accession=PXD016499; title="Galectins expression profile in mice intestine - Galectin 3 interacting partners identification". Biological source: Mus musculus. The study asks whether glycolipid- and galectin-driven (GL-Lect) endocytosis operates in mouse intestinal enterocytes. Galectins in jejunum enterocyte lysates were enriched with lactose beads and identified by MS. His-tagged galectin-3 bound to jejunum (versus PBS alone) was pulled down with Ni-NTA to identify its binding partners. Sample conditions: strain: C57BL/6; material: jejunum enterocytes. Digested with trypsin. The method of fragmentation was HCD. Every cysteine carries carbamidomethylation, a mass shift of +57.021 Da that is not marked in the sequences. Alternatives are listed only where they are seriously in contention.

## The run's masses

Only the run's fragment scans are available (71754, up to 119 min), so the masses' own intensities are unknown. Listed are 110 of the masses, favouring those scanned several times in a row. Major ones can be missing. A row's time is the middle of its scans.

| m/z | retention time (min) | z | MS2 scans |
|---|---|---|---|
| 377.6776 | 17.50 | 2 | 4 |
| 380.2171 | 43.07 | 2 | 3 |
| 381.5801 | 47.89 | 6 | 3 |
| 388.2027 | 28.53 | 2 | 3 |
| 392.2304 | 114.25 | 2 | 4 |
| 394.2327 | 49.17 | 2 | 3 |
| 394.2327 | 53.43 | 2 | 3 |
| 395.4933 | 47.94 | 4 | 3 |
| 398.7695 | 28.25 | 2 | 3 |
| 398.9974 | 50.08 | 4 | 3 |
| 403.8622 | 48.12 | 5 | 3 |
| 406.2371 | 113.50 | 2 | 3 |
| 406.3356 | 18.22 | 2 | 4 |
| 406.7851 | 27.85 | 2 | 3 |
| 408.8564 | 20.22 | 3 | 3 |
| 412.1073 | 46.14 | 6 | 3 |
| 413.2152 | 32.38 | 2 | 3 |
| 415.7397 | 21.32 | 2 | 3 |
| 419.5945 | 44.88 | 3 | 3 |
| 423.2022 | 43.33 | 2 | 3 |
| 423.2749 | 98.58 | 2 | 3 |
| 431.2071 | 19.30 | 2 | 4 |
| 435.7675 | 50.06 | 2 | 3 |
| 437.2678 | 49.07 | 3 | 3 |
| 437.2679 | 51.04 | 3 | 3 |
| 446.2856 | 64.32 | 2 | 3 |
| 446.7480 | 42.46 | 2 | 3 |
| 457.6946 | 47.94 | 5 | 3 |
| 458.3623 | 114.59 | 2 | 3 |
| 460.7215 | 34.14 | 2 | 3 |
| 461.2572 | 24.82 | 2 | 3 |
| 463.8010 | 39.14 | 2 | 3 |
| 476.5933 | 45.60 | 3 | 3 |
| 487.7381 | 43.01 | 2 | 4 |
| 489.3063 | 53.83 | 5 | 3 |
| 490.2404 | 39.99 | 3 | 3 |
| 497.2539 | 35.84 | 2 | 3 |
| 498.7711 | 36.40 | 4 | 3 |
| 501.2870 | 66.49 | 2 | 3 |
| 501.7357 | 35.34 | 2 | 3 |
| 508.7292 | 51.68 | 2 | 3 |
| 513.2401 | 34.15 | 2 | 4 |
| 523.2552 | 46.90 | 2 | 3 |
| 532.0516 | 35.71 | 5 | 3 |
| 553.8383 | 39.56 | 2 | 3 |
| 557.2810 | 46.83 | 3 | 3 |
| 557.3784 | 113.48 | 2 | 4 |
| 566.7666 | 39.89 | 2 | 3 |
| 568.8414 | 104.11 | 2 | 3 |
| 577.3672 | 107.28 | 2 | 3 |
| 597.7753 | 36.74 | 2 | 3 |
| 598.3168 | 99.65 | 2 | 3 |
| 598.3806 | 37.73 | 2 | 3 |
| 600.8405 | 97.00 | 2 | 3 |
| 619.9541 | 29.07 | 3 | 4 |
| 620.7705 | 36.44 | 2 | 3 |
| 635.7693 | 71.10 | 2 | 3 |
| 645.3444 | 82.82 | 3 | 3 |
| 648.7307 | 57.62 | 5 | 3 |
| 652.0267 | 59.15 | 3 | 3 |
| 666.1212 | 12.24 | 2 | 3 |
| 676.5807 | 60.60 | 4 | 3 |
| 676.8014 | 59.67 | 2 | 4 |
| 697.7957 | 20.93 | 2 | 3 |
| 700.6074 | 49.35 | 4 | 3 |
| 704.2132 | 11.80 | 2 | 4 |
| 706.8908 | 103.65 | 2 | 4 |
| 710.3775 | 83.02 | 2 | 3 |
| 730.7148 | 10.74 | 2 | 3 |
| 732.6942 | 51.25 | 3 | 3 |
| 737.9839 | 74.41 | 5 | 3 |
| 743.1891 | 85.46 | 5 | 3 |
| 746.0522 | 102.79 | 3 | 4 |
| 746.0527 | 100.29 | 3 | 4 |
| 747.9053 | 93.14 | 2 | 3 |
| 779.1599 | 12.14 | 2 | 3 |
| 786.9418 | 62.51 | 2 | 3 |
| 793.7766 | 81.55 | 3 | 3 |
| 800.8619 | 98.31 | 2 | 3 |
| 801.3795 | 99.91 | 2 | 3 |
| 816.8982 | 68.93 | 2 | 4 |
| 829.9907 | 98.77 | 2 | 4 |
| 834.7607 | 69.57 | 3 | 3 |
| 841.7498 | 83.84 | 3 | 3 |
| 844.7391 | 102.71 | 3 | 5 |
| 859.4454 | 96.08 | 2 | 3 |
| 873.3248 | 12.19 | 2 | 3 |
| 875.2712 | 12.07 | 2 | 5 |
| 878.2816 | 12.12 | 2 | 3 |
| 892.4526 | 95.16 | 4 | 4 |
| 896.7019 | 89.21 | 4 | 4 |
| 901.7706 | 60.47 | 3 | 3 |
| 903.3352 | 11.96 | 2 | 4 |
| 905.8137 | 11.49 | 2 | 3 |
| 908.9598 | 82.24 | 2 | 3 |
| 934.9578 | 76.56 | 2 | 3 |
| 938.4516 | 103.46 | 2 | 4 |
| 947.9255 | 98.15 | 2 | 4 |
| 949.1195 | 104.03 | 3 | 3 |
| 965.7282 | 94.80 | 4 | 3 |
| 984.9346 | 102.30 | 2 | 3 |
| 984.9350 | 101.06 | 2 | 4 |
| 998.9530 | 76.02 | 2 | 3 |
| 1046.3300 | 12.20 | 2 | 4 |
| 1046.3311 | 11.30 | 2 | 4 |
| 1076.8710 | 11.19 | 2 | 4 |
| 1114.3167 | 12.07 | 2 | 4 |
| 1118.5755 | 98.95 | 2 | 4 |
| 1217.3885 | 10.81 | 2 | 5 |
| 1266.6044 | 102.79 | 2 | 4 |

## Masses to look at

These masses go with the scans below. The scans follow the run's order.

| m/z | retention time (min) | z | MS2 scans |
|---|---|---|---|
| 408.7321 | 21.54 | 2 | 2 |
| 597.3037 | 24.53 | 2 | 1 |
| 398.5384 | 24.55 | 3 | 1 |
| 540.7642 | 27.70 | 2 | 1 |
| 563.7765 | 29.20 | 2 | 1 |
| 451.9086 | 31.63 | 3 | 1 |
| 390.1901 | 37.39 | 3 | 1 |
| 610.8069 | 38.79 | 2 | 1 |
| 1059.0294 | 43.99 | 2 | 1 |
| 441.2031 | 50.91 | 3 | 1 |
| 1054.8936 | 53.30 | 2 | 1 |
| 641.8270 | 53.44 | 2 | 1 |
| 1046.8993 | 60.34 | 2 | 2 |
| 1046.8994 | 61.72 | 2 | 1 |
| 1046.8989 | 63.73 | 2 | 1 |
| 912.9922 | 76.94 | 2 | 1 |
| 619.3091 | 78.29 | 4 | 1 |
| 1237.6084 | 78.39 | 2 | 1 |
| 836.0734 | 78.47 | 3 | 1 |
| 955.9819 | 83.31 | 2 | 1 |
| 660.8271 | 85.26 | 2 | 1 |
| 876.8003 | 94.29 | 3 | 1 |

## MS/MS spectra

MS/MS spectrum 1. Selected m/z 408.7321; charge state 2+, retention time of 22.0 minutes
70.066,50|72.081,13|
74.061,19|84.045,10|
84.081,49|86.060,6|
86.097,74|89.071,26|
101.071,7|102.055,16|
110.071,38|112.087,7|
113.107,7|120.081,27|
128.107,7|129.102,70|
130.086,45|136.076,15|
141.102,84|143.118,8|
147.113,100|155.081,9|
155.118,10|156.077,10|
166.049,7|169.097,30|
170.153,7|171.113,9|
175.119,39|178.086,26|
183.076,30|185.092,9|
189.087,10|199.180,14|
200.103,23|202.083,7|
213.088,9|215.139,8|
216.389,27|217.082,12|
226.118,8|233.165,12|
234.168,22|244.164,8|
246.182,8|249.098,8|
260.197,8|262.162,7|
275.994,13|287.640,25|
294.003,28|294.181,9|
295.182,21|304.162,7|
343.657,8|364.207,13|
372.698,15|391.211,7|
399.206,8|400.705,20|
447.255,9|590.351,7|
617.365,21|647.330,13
Candidate sequences:
1. AQGLSNVK	60%
Fragment assignments: 147.11 = y1+ | 246.18 = y2+ | 447.26 = y4+ | 617.37 = y6+ | 200.10 = b2+ | 129.10 = y1-H2O+ | 130.09 = y1-NH3+ | 364.21 = y7-H2O++ | 183.08 = b2-NH3+ | 72.08 = Imm-V | 84.05 = Imm-Q-NH3 | 84.08 = Imm-K-NH3 | 86.10 = Imm-L/I | 101.07 = Imm-Q

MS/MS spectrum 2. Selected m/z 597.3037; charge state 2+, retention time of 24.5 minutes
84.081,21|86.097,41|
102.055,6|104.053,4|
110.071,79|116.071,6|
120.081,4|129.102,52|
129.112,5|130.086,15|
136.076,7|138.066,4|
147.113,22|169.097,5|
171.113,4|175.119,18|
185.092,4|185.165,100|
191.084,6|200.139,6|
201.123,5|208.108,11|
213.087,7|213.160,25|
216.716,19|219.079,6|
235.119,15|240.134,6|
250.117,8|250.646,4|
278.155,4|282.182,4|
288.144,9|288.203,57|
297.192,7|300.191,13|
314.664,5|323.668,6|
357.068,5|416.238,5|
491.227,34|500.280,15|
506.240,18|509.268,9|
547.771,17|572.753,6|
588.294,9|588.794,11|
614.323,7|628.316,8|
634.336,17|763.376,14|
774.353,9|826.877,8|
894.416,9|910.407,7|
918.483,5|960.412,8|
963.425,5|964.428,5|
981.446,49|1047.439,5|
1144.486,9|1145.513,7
Candidate sequences:
1. VISMEKGGNMK	99%
Fragment assignments: 147.11 = y1+ | 278.16 = y2+ | 506.24 = y5+ | 634.34 = y6+ | 763.38 = y7+ | 894.42 = y8+ | 981.45 = y9+ | 491.23 = y9++ | 547.77 = y10++ | 213.16 = b2+ | 300.19 = b3+ | 129.10 = y1-H2O+ | 130.09 = y1-NH3+ | 964.43 = y9-NH3+ | 282.18 = b3-H2O+ | 185.17 = a2+ | 588.29 = precursor-H2O++ | 588.79 = precursor-NH3++ | 191.08 = internal SM-CO | 201.12 = internal IS | 219.08 = internal SM | 84.08 = Imm-K-NH3 | 86.10 = Imm-L/I | 102.06 = Imm-E | 104.05 = Imm-M

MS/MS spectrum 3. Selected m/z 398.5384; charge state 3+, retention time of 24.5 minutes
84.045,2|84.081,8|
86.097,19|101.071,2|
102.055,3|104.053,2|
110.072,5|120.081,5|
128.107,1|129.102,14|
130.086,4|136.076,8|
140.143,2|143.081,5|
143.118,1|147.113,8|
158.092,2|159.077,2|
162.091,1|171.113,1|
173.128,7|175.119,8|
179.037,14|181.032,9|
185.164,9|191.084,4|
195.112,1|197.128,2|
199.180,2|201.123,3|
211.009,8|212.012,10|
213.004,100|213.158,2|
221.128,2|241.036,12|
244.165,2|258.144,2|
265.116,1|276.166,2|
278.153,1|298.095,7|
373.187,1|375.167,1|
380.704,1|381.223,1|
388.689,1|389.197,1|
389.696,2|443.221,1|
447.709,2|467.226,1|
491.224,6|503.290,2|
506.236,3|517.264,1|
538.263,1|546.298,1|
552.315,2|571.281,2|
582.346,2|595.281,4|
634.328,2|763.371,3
Same neutral mass as scan 2, at another charge and at about the same time. The peaks in common include that scan's b2+, y1+, y2+, y5+, y6+, y7+ and y9++.
Candidate sequences:
1. VISMEKGGNMK	99%
Fragment assignments: 147.11 = y1+ | 278.15 = y2+ | 506.24 = y5+ | 634.33 = y6+ | 763.37 = y7+ | 447.71 = y8++ | 491.22 = y9++ | 213.16 = b2+ | 129.10 = y1-H2O+ | 130.09 = y1-NH3+ | 375.17 = y3-NH3+ | 373.19 = y7-H2O++ | 185.16 = a2+ | 84.05 = Imm-E-H2O | 84.08 = Imm-K-NH3 | 86.10 = Imm-L/I | 102.06 = Imm-E | 104.05 = Imm-M

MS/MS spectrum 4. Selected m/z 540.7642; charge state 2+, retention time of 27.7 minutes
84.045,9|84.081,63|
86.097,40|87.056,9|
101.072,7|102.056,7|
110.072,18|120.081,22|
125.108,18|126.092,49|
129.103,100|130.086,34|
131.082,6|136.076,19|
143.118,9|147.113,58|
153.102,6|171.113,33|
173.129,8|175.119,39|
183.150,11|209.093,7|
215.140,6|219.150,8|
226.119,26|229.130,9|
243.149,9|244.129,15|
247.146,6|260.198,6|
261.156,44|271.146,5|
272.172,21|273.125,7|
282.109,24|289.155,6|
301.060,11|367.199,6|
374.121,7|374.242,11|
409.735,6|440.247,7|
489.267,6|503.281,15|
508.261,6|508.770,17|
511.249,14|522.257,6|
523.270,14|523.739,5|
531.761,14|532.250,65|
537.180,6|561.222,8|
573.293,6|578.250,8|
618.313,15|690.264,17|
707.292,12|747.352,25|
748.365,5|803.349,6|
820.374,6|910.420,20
Candidate sequences:
1. (ac)-KYEDEINK	90%
Fragment assignments: 147.11 = y1+ | 261.16 = y2+ | 374.24 = y3+ | 503.28 = y4+ | 618.31 = y5+ | 747.35 = y6+ | 910.42 = y7+ | 171.11 = b1+ | 578.25 = b4+ | 707.29 = b5+ | 820.37 = b6+ | 129.10 = y1-H2O+ | 130.09 = y1-NH3+ | 244.13 = y2-NH3+ | 561.22 = b4-NH3+ | 690.26 = b5-NH3+ | 803.35 = b6-NH3+ | 143.12 = a1+ | 531.76 = precursor-H2O++ | 532.25 = precursor-NH3++ | 374.12 = internal EDE | 537.18 = internal YEDE | 84.05 = Imm-E-H2O | 84.08 = Imm-K-NH3 | 86.10 = Imm-L/I | 87.06 = Imm-N | 102.06 = Imm-E | 136.08 = Imm-Y

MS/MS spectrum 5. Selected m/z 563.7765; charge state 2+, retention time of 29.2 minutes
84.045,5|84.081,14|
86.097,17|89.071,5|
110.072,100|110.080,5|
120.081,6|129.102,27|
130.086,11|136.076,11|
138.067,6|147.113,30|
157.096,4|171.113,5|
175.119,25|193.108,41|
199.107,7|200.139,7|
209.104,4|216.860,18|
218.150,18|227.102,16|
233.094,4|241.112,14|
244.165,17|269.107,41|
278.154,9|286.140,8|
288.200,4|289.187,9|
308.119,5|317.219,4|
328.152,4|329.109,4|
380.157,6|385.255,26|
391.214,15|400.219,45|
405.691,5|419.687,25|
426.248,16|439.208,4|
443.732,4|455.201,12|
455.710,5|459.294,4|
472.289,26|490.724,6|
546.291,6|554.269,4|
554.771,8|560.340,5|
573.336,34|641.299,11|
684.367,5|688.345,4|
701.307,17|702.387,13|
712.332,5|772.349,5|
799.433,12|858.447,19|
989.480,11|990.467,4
Candidate sequences:
1. HMGLFDHAAK	99%
Fragment assignments: 147.11 = y1+ | 218.15 = y2+ | 289.19 = y3+ | 426.25 = y4+ | 688.35 = y6+ | 858.45 = y8+ | 989.48 = y9+ | 269.11 = b2+ | 439.21 = b4+ | 701.31 = b6+ | 419.69 = b7++ | 455.20 = b8++ | 490.72 = b9++ | 129.10 = y1-H2O+ | 130.09 = y1-NH3+ | 200.14 = y2-H2O+ | 308.12 = b3-H2O+ | 241.11 = a2+ | 554.77 = precursor-H2O++ | 171.11 = internal GL | 209.10 = internal HA | 84.08 = Imm-K-NH3 | 86.10 = Imm-L/I | 110.07 = Imm-H | 120.08 = Imm-F

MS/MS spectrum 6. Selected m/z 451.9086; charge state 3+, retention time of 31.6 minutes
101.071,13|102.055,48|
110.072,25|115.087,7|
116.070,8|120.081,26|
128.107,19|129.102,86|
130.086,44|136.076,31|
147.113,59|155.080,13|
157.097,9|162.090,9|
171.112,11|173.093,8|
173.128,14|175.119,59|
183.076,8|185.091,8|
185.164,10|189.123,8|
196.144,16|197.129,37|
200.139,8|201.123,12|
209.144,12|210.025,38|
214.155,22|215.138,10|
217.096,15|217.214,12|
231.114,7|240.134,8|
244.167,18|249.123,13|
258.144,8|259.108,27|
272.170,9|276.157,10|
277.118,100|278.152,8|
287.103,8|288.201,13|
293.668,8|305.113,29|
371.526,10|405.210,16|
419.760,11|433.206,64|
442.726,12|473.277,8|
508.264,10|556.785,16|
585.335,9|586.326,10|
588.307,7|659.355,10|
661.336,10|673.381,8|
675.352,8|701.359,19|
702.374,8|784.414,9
Candidate sequences:
1. QLPSGGLN(deam)GRPEK	98%
Fragment assignments: 147.11 = y1+ | 276.16 = y2+ | 586.33 = y5+ | 293.67 = y5++ | 701.36 = y6+ | 508.26 = y10++ | 556.79 = y11++ | 371.53 = y11+++ | 129.10 = y1-H2O+ | 130.09 = y1-NH3+ | 258.14 = y2-H2O+ | 101.07 = a1+ | 214.16 = a2+ | 102.06 = Imm-E

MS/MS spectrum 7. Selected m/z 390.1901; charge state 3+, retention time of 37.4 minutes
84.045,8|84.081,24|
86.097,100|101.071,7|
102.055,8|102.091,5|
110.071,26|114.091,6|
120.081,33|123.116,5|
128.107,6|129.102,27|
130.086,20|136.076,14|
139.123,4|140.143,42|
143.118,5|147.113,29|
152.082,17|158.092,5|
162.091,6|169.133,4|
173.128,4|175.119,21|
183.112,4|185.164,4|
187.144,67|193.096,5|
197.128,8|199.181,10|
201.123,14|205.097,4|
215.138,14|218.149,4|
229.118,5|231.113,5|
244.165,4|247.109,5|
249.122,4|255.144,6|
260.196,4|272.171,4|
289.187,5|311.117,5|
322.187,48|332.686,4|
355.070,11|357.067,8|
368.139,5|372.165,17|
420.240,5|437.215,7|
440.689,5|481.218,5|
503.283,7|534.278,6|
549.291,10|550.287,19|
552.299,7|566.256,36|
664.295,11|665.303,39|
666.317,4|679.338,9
Compared with scan 5, this peptide measures about 42.01 Da heavier. The peaks in common include that scan's y1+, y2+ and y3+. Shifted by that mass, divided by the ion's charge: scan 5's b2+ to 311.12, b4+ to 481.22, b7++ to 440.69.
Candidate sequences:
1. (+26)-HM(ox)GLFDHAAK	70%
2. (+26)-H(ox)MGLFDHAAK	15%
The site of the modification is ambiguous.
Fragment assignments, taking the likeliest candidate: 147.11 = y1+ | 218.15 = y2+ | 289.19 = y3+ | 311.12 = b2+ | 368.14 = b3+ | 481.22 = b4+ | 372.17 = b6++ | 440.69 = b7++ | 129.10 = y1-H2O+ | 130.09 = y1-NH3+ | 201.12 = y2-NH3+ | 84.08 = Imm-K-NH3 | 86.10 = Imm-L/I | 110.07 = Imm-H | 120.08 = Imm-F

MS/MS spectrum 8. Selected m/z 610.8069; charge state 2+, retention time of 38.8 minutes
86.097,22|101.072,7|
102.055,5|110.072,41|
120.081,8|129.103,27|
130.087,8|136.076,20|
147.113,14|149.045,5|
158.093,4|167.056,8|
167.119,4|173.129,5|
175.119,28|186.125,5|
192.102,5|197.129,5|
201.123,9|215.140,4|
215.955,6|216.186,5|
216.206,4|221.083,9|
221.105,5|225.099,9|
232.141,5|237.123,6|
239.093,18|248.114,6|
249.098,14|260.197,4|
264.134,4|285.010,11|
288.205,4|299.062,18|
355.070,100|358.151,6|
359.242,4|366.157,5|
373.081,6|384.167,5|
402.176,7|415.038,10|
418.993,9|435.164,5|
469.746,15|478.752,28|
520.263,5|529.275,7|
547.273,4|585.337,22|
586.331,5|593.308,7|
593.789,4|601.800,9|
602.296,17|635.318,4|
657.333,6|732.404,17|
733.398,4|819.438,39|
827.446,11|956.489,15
Candidate sequences:
1. YTHSFPEALR	99%
Fragment assignments: 175.12 = y1+ | 288.21 = y2+ | 359.24 = y3+ | 585.34 = y5+ | 732.40 = y6+ | 819.44 = y7+ | 956.49 = y8+ | 478.75 = y8++ | 529.28 = y9++ | 402.18 = b3+ | 158.09 = y1-NH3+ | 469.75 = y8-H2O++ | 384.17 = b3-H2O+ | 237.12 = a2+ | 601.80 = precursor-H2O++ | 602.30 = precursor-NH3++ | 225.10 = internal HS | 86.10 = Imm-L/I | 102.06 = Imm-E | 110.07 = Imm-H | 120.08 = Imm-F | 136.08 = Imm-Y

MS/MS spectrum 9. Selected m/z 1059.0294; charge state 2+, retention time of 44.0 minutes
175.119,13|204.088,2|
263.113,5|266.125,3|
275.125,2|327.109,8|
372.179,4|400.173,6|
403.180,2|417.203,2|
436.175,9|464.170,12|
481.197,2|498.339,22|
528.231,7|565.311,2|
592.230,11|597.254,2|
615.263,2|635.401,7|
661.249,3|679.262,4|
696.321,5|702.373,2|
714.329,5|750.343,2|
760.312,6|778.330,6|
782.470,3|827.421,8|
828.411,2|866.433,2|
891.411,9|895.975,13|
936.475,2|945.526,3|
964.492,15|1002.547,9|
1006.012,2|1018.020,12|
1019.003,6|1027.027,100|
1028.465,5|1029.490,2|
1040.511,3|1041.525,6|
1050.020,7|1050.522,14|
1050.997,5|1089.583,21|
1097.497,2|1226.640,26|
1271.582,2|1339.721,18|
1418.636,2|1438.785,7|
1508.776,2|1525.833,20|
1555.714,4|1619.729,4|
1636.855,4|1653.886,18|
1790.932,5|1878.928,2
Candidate sequences:
1. (ac)-M(ox)HHQSVLHSGYFHPLLR	99%
Fragment assignments: 175.12 = y1+ | 498.34 = y4+ | 635.40 = y5+ | 782.47 = y6+ | 945.53 = y7+ | 1002.55 = y8+ | 1089.58 = y9+ | 1226.64 = y10+ | 1339.72 = y11+ | 1438.79 = y12+ | 1525.83 = y13+ | 1653.89 = y14+ | 1790.93 = y15+ | 895.98 = y15++ | 964.49 = y16++ | 327.11 = b2+ | 464.17 = b3+ | 592.23 = b4+ | 679.26 = b5+ | 778.33 = b6+ | 891.41 = b7+ | 1028.47 = b8+ | 1619.73 = b13+ | 1508.78 = y13-NH3+ | 1636.86 = y14-NH3+ | 263.11 = b2-CH4SO+ | 400.17 = b3-CH4SO+ | 528.23 = b4-CH4SO+ | 615.26 = b5-CH4SO+ | 661.25 = b5-H2O+ | 714.33 = b6-CH4SO+ | 760.31 = b6-H2O+ | 1097.50 = b9-H2O+ | 1271.58 = b11-CH4SO+ | 1555.71 = b13-CH4SO+ | 1878.93 = b16-CH4SO+ | 436.18 = a3+ | 1027.03 = precursor-CH4SO++ | 1050.02 = precursor-H2O++ | 1050.52 = precursor-NH3++ | 266.13 = internal HQ | 275.13 = internal HH | 403.18 = internal HHQ

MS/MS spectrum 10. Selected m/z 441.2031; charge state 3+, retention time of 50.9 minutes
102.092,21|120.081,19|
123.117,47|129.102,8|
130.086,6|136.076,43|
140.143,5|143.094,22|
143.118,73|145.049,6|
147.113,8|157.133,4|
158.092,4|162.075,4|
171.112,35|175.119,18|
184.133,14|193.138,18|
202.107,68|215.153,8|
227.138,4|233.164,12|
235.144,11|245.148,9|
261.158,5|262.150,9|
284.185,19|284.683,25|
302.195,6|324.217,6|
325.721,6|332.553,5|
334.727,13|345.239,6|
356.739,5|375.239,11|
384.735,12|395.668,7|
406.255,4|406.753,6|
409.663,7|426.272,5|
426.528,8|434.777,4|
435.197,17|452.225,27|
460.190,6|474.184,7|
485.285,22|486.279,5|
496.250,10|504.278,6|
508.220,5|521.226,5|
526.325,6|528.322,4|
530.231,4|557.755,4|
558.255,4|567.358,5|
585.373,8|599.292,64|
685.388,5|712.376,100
Candidate sequences:
1. YVSSLTEEISR and a calcium ion in place of two protons (+37.947 Da), position not fixed by the fragments	40%
Fragment assignments: 175.12 = y1+ | 262.15 = y2+ | 375.24 = y3+ | 504.28 = y4+ | 530.23 = y9++ | 158.09 = y1-NH3+ | 521.23 = y9-H2O++ | 235.14 = a2+ | 435.20 = precursor-H2O+++ | 136.08 = Imm-Y

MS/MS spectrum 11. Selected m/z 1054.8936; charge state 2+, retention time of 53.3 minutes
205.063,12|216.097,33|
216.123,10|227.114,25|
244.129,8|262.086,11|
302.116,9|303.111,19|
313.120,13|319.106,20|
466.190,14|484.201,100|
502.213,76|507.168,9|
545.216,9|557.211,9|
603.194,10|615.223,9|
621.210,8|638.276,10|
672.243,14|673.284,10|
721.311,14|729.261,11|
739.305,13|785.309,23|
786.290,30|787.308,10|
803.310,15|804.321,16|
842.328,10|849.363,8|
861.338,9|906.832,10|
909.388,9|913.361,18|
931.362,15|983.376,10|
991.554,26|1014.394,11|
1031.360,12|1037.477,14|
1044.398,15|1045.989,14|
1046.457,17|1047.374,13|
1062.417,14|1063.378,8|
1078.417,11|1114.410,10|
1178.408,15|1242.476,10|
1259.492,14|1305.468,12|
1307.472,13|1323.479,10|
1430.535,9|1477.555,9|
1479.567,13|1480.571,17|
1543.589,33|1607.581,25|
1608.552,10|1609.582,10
Candidate sequences:
1. EEKDPGMGAM(diox)GGMGGGM(ox)GGGMF	15%
2. EEKDPGM(diox)GAMGGMGGGM(ox)GGGMF	10%
3. EEKDPGM(diox)GAMGGMGGGMGGGM(ox)F	10%
The site of the modification is ambiguous.
Fragment assignments, taking the likeliest candidate: 615.22 = y6+ | 672.24 = y7+ | 729.26 = y8+ | 786.29 = y9+ | 1031.36 = y12+ | 1607.58 = y18+ | 502.21 = b4+ | 1078.42 = b10+ | 1323.48 = b13+ | 906.83 = b20++ | 484.20 = b4-H2O+ | 638.28 = b6-H2O+ | 1305.47 = b13-H2O+ | 1477.56 = b16-NH3+ | 262.09 = internal GGM(ox) | 303.11 = internal GGMG | 319.11 = internal GGGM(ox)

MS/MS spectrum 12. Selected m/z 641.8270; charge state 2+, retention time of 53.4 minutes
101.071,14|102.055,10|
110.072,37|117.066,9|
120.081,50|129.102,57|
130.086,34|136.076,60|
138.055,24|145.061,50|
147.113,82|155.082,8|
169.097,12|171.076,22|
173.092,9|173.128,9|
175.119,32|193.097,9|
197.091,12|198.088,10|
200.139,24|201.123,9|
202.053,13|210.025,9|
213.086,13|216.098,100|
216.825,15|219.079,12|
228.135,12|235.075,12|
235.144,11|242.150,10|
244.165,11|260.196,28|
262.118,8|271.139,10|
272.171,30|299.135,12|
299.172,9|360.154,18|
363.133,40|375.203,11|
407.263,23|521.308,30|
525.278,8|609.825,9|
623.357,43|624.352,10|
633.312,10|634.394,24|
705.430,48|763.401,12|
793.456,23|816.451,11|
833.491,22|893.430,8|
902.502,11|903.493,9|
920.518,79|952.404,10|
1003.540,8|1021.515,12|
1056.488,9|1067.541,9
Candidate sequences:
1. SGAM(ox)SQALNFIK	99%
Fragment assignments: 147.11 = y1+ | 260.20 = y2+ | 407.26 = y3+ | 521.31 = y4+ | 634.39 = y5+ | 705.43 = y6+ | 833.49 = y7+ | 920.52 = y8+ | 145.06 = b2+ | 216.10 = b3+ | 363.13 = b4+ | 129.10 = y1-H2O+ | 130.09 = y1-NH3+ | 902.50 = y8-H2O+ | 903.49 = y8-NH3+ | 525.28 = y9-H2O++ | 198.09 = b3-H2O+ | 299.14 = b4-CH4SO+ | 117.07 = a2+ | 609.83 = precursor-CH4SO++ | 633.31 = precursor-NH3++ | 200.14 = internal LN-CO | 219.08 = internal AM(ox) | 228.14 = internal LN | 235.08 = internal M(ox)S | 262.12 = internal NF | 299.17 = internal ALN | 375.20 = internal LNF | 101.07 = Imm-Q | 120.08 = Imm-F

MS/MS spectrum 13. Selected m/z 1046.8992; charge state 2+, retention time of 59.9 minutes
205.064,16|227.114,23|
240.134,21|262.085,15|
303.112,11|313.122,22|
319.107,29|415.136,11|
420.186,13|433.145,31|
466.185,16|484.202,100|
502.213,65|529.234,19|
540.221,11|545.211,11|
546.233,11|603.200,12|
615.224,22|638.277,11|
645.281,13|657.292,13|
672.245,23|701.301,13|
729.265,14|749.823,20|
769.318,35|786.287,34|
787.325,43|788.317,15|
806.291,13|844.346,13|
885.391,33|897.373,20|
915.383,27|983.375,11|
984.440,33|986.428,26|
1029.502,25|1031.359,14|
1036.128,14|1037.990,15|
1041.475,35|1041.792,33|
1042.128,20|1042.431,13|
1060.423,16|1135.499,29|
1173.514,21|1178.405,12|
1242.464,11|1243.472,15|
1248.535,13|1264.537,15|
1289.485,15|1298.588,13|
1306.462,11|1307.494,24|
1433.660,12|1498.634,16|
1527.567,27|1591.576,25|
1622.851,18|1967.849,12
Candidate sequences:
1. EEKDPGMGAM(ox)GGMGGGMGGGM(ox)F	60%
2. EEKDPGMGAM(ox)GGMGGGM(ox)GGGMF	15%
3. EEKDPGMGAMGGM(ox)GGGMGGGM(ox)F	10%
The site of the modification is ambiguous.
Fragment assignments, taking the likeliest candidate: 313.12 = y2+ | 615.22 = y6+ | 672.25 = y7+ | 729.27 = y8+ | 786.29 = y9+ | 1178.41 = y13+ | 1306.46 = y15+ | 1591.58 = y18+ | 502.21 = b4+ | 787.33 = b7+ | 844.35 = b8+ | 915.38 = b9+ | 1307.49 = b13+ | 420.19 = y5-CH4SO+ | 1242.46 = y15-CH4SO+ | 484.20 = b4-H2O+ | 638.28 = b6-H2O+ | 769.32 = b7-H2O+ | 897.37 = b9-H2O+ | 1289.49 = b13-H2O+ | 262.09 = internal M(ox)GG | 303.11 = internal GGMG | 319.11 = internal GGGM(ox) | 1243.47 = y15-CH4SO+ iso1

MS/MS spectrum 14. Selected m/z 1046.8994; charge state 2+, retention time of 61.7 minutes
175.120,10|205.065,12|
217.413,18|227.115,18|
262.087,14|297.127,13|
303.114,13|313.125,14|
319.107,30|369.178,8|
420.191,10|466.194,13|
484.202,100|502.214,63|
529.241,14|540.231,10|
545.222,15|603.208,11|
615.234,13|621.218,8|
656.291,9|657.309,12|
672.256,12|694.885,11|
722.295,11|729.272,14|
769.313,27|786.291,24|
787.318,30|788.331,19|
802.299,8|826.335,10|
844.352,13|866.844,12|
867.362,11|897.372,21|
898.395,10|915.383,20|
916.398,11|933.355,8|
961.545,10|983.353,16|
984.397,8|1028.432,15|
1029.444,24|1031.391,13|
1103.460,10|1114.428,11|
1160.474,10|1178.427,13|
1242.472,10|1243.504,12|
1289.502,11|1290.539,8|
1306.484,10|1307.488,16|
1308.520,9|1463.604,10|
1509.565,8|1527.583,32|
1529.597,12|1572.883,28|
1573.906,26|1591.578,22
Candidate sequences:
1. EEKDPGMGAMGGM(ox)GGGM(ox)GGGMF	65%
2. EEKDPGMGAMGGM(ox)GGGMGGGM(ox)F	30%
The site of the modification is ambiguous.
Fragment assignments, taking the likeliest candidate: 297.13 = y2+ | 615.23 = y6+ | 672.26 = y7+ | 729.27 = y8+ | 786.29 = y9+ | 1178.43 = y13+ | 1306.48 = y15+ | 1591.58 = y18+ | 502.21 = b4+ | 656.29 = b6+ | 787.32 = b7+ | 844.35 = b8+ | 915.38 = b9+ | 1103.46 = b11+ | 1160.47 = b12+ | 1307.49 = b13+ | 722.30 = y9-CH4SO+ | 1242.47 = y15-CH4SO+ | 1527.58 = y18-CH4SO+ | 369.18 = b3-H2O+ | 484.20 = b4-H2O+ | 769.31 = b7-H2O+ | 826.34 = b8-H2O+ | 897.37 = b9-H2O+ | 1028.43 = b10-H2O+ | 1243.50 = b13-CH4SO+ | 1289.50 = b13-H2O+ | 205.07 = internal GM(ox) | 262.09 = internal GGM(ox) | 303.11 = internal GGGM | 319.11 = internal GGM(ox)G | 545.22 = internal PGMGAM

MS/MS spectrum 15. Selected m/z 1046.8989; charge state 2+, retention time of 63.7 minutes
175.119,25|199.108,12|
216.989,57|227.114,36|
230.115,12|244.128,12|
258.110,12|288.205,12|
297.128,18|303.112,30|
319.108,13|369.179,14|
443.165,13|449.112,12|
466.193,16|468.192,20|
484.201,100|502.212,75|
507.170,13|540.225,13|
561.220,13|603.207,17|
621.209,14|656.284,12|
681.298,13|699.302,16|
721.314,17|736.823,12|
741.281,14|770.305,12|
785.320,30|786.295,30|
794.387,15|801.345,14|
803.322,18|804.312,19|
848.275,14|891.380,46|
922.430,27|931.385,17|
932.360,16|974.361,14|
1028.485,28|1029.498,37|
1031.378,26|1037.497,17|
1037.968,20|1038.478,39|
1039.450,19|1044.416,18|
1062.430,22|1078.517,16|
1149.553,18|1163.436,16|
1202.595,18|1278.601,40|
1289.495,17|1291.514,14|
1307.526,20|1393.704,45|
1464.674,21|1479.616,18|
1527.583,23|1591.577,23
Candidate sequences:
1. EEKDPGM(ox)GAMGGMGGGM(ox)GGGMF	85%
Fragment assignments: 297.13 = y2+ | 468.19 = y5+ | 786.30 = y9+ | 974.36 = y11+ | 1031.38 = y12+ | 1591.58 = y18+ | 502.21 = b4+ | 656.28 = b6+ | 803.32 = b7+ | 931.39 = b9+ | 1062.43 = b10+ | 1307.53 = b13+ | 1527.58 = y18-CH4SO+ | 369.18 = b3-H2O+ | 484.20 = b4-H2O+ | 785.32 = b7-H2O+ | 1044.42 = b10-H2O+ | 1289.50 = b13-H2O+ | 804.31 = b17-H2O++ | 303.11 = internal GGMG | 319.11 = internal GGGM(ox) | 561.22 = internal PGM(ox)GAM

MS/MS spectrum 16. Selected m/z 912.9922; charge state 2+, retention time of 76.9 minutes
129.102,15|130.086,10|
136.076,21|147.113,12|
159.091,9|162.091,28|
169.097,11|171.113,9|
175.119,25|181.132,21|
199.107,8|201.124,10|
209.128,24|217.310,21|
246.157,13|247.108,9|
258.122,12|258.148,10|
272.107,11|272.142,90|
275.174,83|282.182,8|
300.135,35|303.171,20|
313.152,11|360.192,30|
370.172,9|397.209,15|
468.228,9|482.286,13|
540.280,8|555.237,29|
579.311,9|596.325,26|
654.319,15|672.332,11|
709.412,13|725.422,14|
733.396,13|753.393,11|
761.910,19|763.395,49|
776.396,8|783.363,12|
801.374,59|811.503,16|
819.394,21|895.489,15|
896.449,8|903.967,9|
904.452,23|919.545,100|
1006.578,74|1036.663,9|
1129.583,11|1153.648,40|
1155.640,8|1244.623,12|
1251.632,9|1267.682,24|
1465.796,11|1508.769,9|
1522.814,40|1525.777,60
Candidate sequences:
1. (+26)-LYGPTNFSPIINHVAR	75%
Fragment assignments: 175.12 = y1+ | 246.16 = y2+ | 482.29 = y4+ | 596.33 = y5+ | 709.41 = y6+ | 919.55 = y8+ | 1006.58 = y9+ | 1153.65 = y10+ | 1267.68 = y11+ | 1465.80 = y13+ | 733.40 = y13++ | 1522.81 = y14+ | 761.91 = y14++ | 303.17 = b2+ | 360.19 = b3+ | 672.33 = b6+ | 819.39 = b7+ | 753.39 = y14-NH3++ | 540.28 = b5-H2O+ | 654.32 = b6-H2O+ | 275.17 = a2+ | 171.11 = internal VA | 199.11 = internal PT | 313.15 = internal PTN | 370.17 = internal GPTN | 136.08 = Imm-Y

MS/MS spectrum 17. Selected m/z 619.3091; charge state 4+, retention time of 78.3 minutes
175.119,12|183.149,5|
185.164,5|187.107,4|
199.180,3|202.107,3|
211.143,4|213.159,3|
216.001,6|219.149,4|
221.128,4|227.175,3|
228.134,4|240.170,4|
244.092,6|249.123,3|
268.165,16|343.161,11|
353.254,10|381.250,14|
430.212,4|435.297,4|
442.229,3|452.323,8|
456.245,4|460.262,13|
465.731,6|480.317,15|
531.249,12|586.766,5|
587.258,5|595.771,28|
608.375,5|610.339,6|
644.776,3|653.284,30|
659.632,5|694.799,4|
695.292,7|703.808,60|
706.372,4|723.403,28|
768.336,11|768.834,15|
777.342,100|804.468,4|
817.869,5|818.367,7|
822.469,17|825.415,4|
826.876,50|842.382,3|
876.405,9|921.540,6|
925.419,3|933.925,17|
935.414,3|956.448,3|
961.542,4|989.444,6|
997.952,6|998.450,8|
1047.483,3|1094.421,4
Candidate sequences:
1. GPLLVQDVVFTDEMAHFDRER	98%
Fragment assignments: 175.12 = y1+ | 460.26 = y3+ | 430.21 = y6++ | 465.73 = y7++ | 531.25 = y8++ | 595.77 = y9++ | 653.28 = y10++ | 703.81 = y11++ | 777.34 = y12++ | 826.88 = y13++ | 876.41 = y14++ | 933.93 = y15++ | 997.95 = y16++ | 1047.48 = y17++ | 268.17 = b3+ | 381.25 = b4+ | 480.32 = b5+ | 608.38 = b6+ | 723.40 = b7+ | 822.47 = b8+ | 921.54 = b9+ | 842.38 = y6-NH3+ | 586.77 = y9-H2O++ | 587.26 = y9-NH3++ | 644.78 = y10-NH3++ | 694.80 = y11-H2O++ | 695.29 = y11-NH3++ | 768.34 = y12-H2O++ | 768.83 = y12-NH3++ | 817.87 = y13-H2O++ | 818.37 = y13-NH3++ | 925.42 = y15-NH3++ | 989.44 = y16-NH3++ | 706.37 = b7-NH3+ | 240.17 = a3+ | 353.25 = a4+ | 452.32 = a5+ | 183.15 = internal PL-CO | 185.16 = internal LV-CO | 199.18 = internal LL-CO | 211.14 = internal PL | 213.16 = internal LV | 221.13 = internal FT-CO | 227.18 = internal LL | 228.13 = internal VQ | 244.09 = internal QD | 249.12 = internal FT | 343.16 = internal VQD | 442.23 = internal VQDV | 456.25 = internal LVQD | 998.45 = y16++ iso1

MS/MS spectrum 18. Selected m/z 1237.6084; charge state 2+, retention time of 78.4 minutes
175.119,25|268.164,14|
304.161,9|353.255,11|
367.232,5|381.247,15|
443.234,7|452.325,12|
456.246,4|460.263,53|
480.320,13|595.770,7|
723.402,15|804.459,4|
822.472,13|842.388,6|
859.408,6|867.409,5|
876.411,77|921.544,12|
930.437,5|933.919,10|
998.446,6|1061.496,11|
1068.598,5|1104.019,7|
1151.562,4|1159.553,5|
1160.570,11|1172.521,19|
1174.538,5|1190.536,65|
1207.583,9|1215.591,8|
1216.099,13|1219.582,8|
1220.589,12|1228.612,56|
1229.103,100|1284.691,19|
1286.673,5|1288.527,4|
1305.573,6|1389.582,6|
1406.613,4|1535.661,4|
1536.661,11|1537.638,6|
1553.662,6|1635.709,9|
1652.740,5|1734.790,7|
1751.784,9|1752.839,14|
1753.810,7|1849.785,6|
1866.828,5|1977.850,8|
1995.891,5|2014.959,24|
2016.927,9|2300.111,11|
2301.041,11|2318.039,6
The same neutral mass as scan 17, at another charge and at about the same time. Shared peaks include that scan's b5+, b7+, b8+, b9+, y1+, y3+, y14++ and y15++.
Candidate sequences:
1. GPLLVQDVVFTDEMAHFDRER	99%
Fragment assignments: 175.12 = y1+ | 304.16 = y2+ | 460.26 = y3+ | 859.41 = y6+ | 930.44 = y7+ | 1061.50 = y8+ | 1190.54 = y9+ | 1305.57 = y10+ | 1406.61 = y11+ | 1553.66 = y12+ | 1652.74 = y13+ | 1751.78 = y14+ | 876.41 = y14++ | 1866.83 = y15+ | 933.92 = y15++ | 1104.02 = y18++ | 1160.57 = y19++ | 268.16 = b3+ | 381.25 = b4+ | 480.32 = b5+ | 723.40 = b7+ | 822.47 = b8+ | 921.54 = b9+ | 1068.60 = b10+ | 1284.69 = b12+ | 1752.84 = b16+ | 2014.96 = b18+ | 2300.11 = b20+ | 443.23 = y3-NH3+ | 842.39 = y6-NH3+ | 1172.52 = y9-H2O+ | 1288.53 = y10-NH3+ | 1389.58 = y11-NH3+ | 1535.66 = y12-H2O+ | 1536.66 = y12-NH3+ | 1635.71 = y13-NH3+ | 1734.79 = y14-NH3+ | 867.41 = y14-H2O++ | 1849.79 = y15-NH3+ | 1977.85 = y16-NH3+ | 1151.56 = y19-H2O++ | 804.46 = b8-H2O+ | 353.26 = a4+ | 452.33 = a5+ | 1228.61 = precursor-H2O++ | 1229.10 = precursor-NH3++ | 456.25 = internal LVQD

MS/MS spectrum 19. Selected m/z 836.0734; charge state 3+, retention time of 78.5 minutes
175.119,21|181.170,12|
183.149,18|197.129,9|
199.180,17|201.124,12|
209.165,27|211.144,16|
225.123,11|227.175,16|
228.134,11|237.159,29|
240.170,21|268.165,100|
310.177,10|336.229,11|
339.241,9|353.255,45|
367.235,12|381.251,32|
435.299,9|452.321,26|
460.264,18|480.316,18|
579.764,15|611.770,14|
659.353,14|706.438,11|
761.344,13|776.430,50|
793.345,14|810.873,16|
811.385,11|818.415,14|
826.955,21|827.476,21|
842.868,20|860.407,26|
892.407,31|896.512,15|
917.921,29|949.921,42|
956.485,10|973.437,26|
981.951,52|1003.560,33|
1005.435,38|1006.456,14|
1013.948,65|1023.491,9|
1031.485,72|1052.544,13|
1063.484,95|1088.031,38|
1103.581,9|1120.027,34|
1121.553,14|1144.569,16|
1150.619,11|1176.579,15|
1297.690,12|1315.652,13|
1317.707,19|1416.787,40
Against scan 17, this peptide measures about 31.99 Da heavier. Shared peaks include that scan's b3+, b4+, b5+, y1+ and y3+. Moved by the same mass, divided by the ion's charge: scan 17's y9++ to 611.77, y12++ to 793.35, y13++ to 842.87, y14++ to 892.41, y15++ to 949.92.
Candidate sequences:
1. GPLLVQDVVFTDEM(diox)AHFDRER	85%
Fragment assignments: 175.12 = y1+ | 460.26 = y3+ | 611.77 = y9++ | 793.35 = y12++ | 842.87 = y13++ | 892.41 = y14++ | 949.92 = y15++ | 1013.95 = y16++ | 1063.48 = y17++ | 1120.03 = y18++ | 1176.58 = y19++ | 268.17 = b3+ | 381.25 = b4+ | 480.32 = b5+ | 1005.44 = y16-NH3++ | 240.17 = a3+ | 353.26 = a4+ | 452.32 = a5+

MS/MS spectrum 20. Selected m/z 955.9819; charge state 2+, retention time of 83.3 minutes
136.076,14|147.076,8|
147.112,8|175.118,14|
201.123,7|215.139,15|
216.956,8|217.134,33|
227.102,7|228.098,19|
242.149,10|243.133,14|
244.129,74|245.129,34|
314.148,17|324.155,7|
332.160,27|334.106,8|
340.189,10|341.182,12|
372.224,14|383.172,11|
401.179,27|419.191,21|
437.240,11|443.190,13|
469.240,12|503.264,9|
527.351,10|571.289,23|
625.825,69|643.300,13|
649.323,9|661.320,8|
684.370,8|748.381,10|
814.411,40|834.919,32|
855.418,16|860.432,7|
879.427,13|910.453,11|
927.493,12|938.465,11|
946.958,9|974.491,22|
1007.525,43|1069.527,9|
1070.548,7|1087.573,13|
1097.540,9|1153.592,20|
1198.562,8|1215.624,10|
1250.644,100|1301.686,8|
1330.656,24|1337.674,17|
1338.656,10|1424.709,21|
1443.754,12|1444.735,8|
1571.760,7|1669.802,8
Candidate sequences:
1. IEPFSSPPELPDVMKPQ	99%
Fragment assignments: 147.08 = y1+ | 244.13 = y2+ | 372.22 = y3+ | 503.26 = y4+ | 814.41 = y7+ | 927.49 = y8+ | 1153.59 = y10+ | 1250.64 = y11+ | 625.83 = y11++ | 1337.67 = y12+ | 1424.71 = y13+ | 1571.76 = y14+ | 834.92 = y15++ | 243.13 = b2+ | 340.19 = b3+ | 661.32 = b6+ | 855.42 = b8+ | 1097.54 = b10+ | 227.10 = y2-NH3+ | 469.24 = b4-H2O+ | 643.30 = b6-H2O+ | 215.14 = a2+ | 217.13 = internal PF-CO | 245.13 = internal PF | 314.15 = internal PFS-H2O | 324.16 = internal PPE | 332.16 = internal PFS | 419.19 = internal PFSS | 437.24 = internal PPEL | 571.29 = internal PDVMK

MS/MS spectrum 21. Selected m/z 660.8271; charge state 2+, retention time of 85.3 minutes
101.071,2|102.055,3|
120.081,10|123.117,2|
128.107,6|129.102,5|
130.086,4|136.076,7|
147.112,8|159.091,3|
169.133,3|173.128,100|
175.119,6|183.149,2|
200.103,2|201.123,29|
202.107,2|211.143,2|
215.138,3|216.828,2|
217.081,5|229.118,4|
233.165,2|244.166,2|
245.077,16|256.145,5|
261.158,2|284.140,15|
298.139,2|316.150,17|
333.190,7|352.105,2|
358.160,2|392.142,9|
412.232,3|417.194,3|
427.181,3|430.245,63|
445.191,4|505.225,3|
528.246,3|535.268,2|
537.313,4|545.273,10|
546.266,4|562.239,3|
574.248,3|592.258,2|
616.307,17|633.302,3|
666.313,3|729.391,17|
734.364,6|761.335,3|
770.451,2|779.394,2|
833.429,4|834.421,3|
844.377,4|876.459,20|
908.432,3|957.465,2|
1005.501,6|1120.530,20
Candidate sequences:
1. SLDEFLADPWK	99%
Fragment assignments: 147.11 = y1+ | 333.19 = y2+ | 430.25 = y3+ | 545.27 = y4+ | 616.31 = y5+ | 729.39 = y6+ | 876.46 = y7+ | 1005.50 = y8+ | 1120.53 = y9+ | 201.12 = b2+ | 316.15 = b3+ | 445.19 = b4+ | 592.26 = b5+ | 129.10 = y1-H2O+ | 130.09 = y1-NH3+ | 412.23 = y3-H2O+ | 528.25 = y4-NH3+ | 298.14 = b3-H2O+ | 427.18 = b4-H2O+ | 574.25 = b5-H2O+ | 173.13 = a2+ | 417.19 = a4+ | 217.08 = internal DE-CO | 229.12 = internal LD | 233.17 = internal FL-CO | 245.08 = internal DE | 256.15 = internal PW-CO | 261.16 = internal FL | 284.14 = internal PW | 358.16 = internal LDE | 392.14 = internal DEF | 505.23 = internal LDEF | 102.06 = Imm-E | 120.08 = Imm-F | 159.09 = Imm-W

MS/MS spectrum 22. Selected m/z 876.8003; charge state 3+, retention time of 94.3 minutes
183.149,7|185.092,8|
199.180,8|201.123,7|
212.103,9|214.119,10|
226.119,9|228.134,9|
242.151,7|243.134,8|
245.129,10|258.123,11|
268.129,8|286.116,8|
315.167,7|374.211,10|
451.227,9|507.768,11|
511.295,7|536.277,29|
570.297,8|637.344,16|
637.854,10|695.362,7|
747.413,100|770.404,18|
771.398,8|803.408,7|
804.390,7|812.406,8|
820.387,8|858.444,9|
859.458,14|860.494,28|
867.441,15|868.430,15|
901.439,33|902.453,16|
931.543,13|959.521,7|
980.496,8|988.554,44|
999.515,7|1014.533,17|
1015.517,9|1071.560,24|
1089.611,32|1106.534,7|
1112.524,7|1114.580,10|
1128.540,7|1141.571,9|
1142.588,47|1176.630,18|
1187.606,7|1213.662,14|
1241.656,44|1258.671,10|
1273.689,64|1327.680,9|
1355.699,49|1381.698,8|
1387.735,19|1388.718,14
Candidate sequences:
1. (ac)-IREESLMLGAVNPSTGALPFQSLR	55%
Fragment assignments: 747.41 = y6+ | 374.21 = y6++ | 860.49 = y7+ | 931.54 = y8+ | 988.55 = y9+ | 1089.61 = y10+ | 1176.63 = y11+ | 1273.69 = y12+ | 637.34 = y12++ | 1387.74 = y13+ | 570.30 = b4+ | 770.40 = b6+ | 901.44 = b7+ | 451.23 = b7++ | 1014.53 = b8+ | 507.77 = b8++ | 1071.56 = b9+ | 536.28 = b9++ | 1142.59 = b10+ | 1241.66 = b11+ | 1355.70 = b12+ | 812.41 = b15-NH3++ | 1213.66 = a11+ | 185.09 = internal PS | 201.12 = internal SL | 212.10 = internal NP | 214.12 = internal VN | 228.13 = internal GAV | 242.15 = internal LGA | 245.13 = internal PF

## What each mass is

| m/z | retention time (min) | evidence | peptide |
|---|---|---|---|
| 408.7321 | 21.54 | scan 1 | AQGLSNVK (uncertain) |
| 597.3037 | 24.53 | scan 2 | VISMEKGGNMK |
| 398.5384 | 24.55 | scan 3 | VISMEKGGNMK |
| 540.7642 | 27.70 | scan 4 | (ac)-KYEDEINK |
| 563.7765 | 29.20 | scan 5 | HMGLFDHAAK |
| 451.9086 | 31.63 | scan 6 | QLPSGGLN(deam)GRPEK |
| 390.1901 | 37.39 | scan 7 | (+26)-HM(ox)GLFDHAAK (site uncertain) |
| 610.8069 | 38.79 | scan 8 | YTHSFPEALR |
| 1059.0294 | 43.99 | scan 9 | (ac)-M(ox)HHQSVLHSGYFHPLLR |
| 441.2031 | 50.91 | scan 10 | YVSSLTEEISR + a calcium ion in place of two protons (+37.947 Da) (site open) (only a guess) |
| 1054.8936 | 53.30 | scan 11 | EEKDPGMGAM(diox)GGMGGGM(ox)GGGMF (only a guess) |
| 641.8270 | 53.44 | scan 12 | SGAM(ox)SQALNFIK |
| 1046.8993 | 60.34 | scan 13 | EEKDPGMGAM(ox)GGMGGGMGGGM(ox)F (site uncertain) |
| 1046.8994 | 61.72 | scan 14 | EEKDPGMGAMGGM(ox)GGGM(ox)GGGMF (site uncertain) |
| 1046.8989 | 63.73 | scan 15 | EEKDPGM(ox)GAMGGMGGGM(ox)GGGMF |
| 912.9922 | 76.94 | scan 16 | (+26)-LYGPTNFSPIINHVAR (uncertain) |
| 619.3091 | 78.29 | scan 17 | GPLLVQDVVFTDEMAHFDRER |
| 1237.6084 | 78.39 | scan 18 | GPLLVQDVVFTDEMAHFDRER |
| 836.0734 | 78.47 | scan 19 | GPLLVQDVVFTDEM(diox)AHFDRER |
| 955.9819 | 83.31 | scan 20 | IEPFSSPPELPDVMKPQ |
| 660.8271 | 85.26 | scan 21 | SLDEFLADPWK |
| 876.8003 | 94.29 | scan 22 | (ac)-IREESLMLGAVNPSTGALPFQSLR (uncertain) |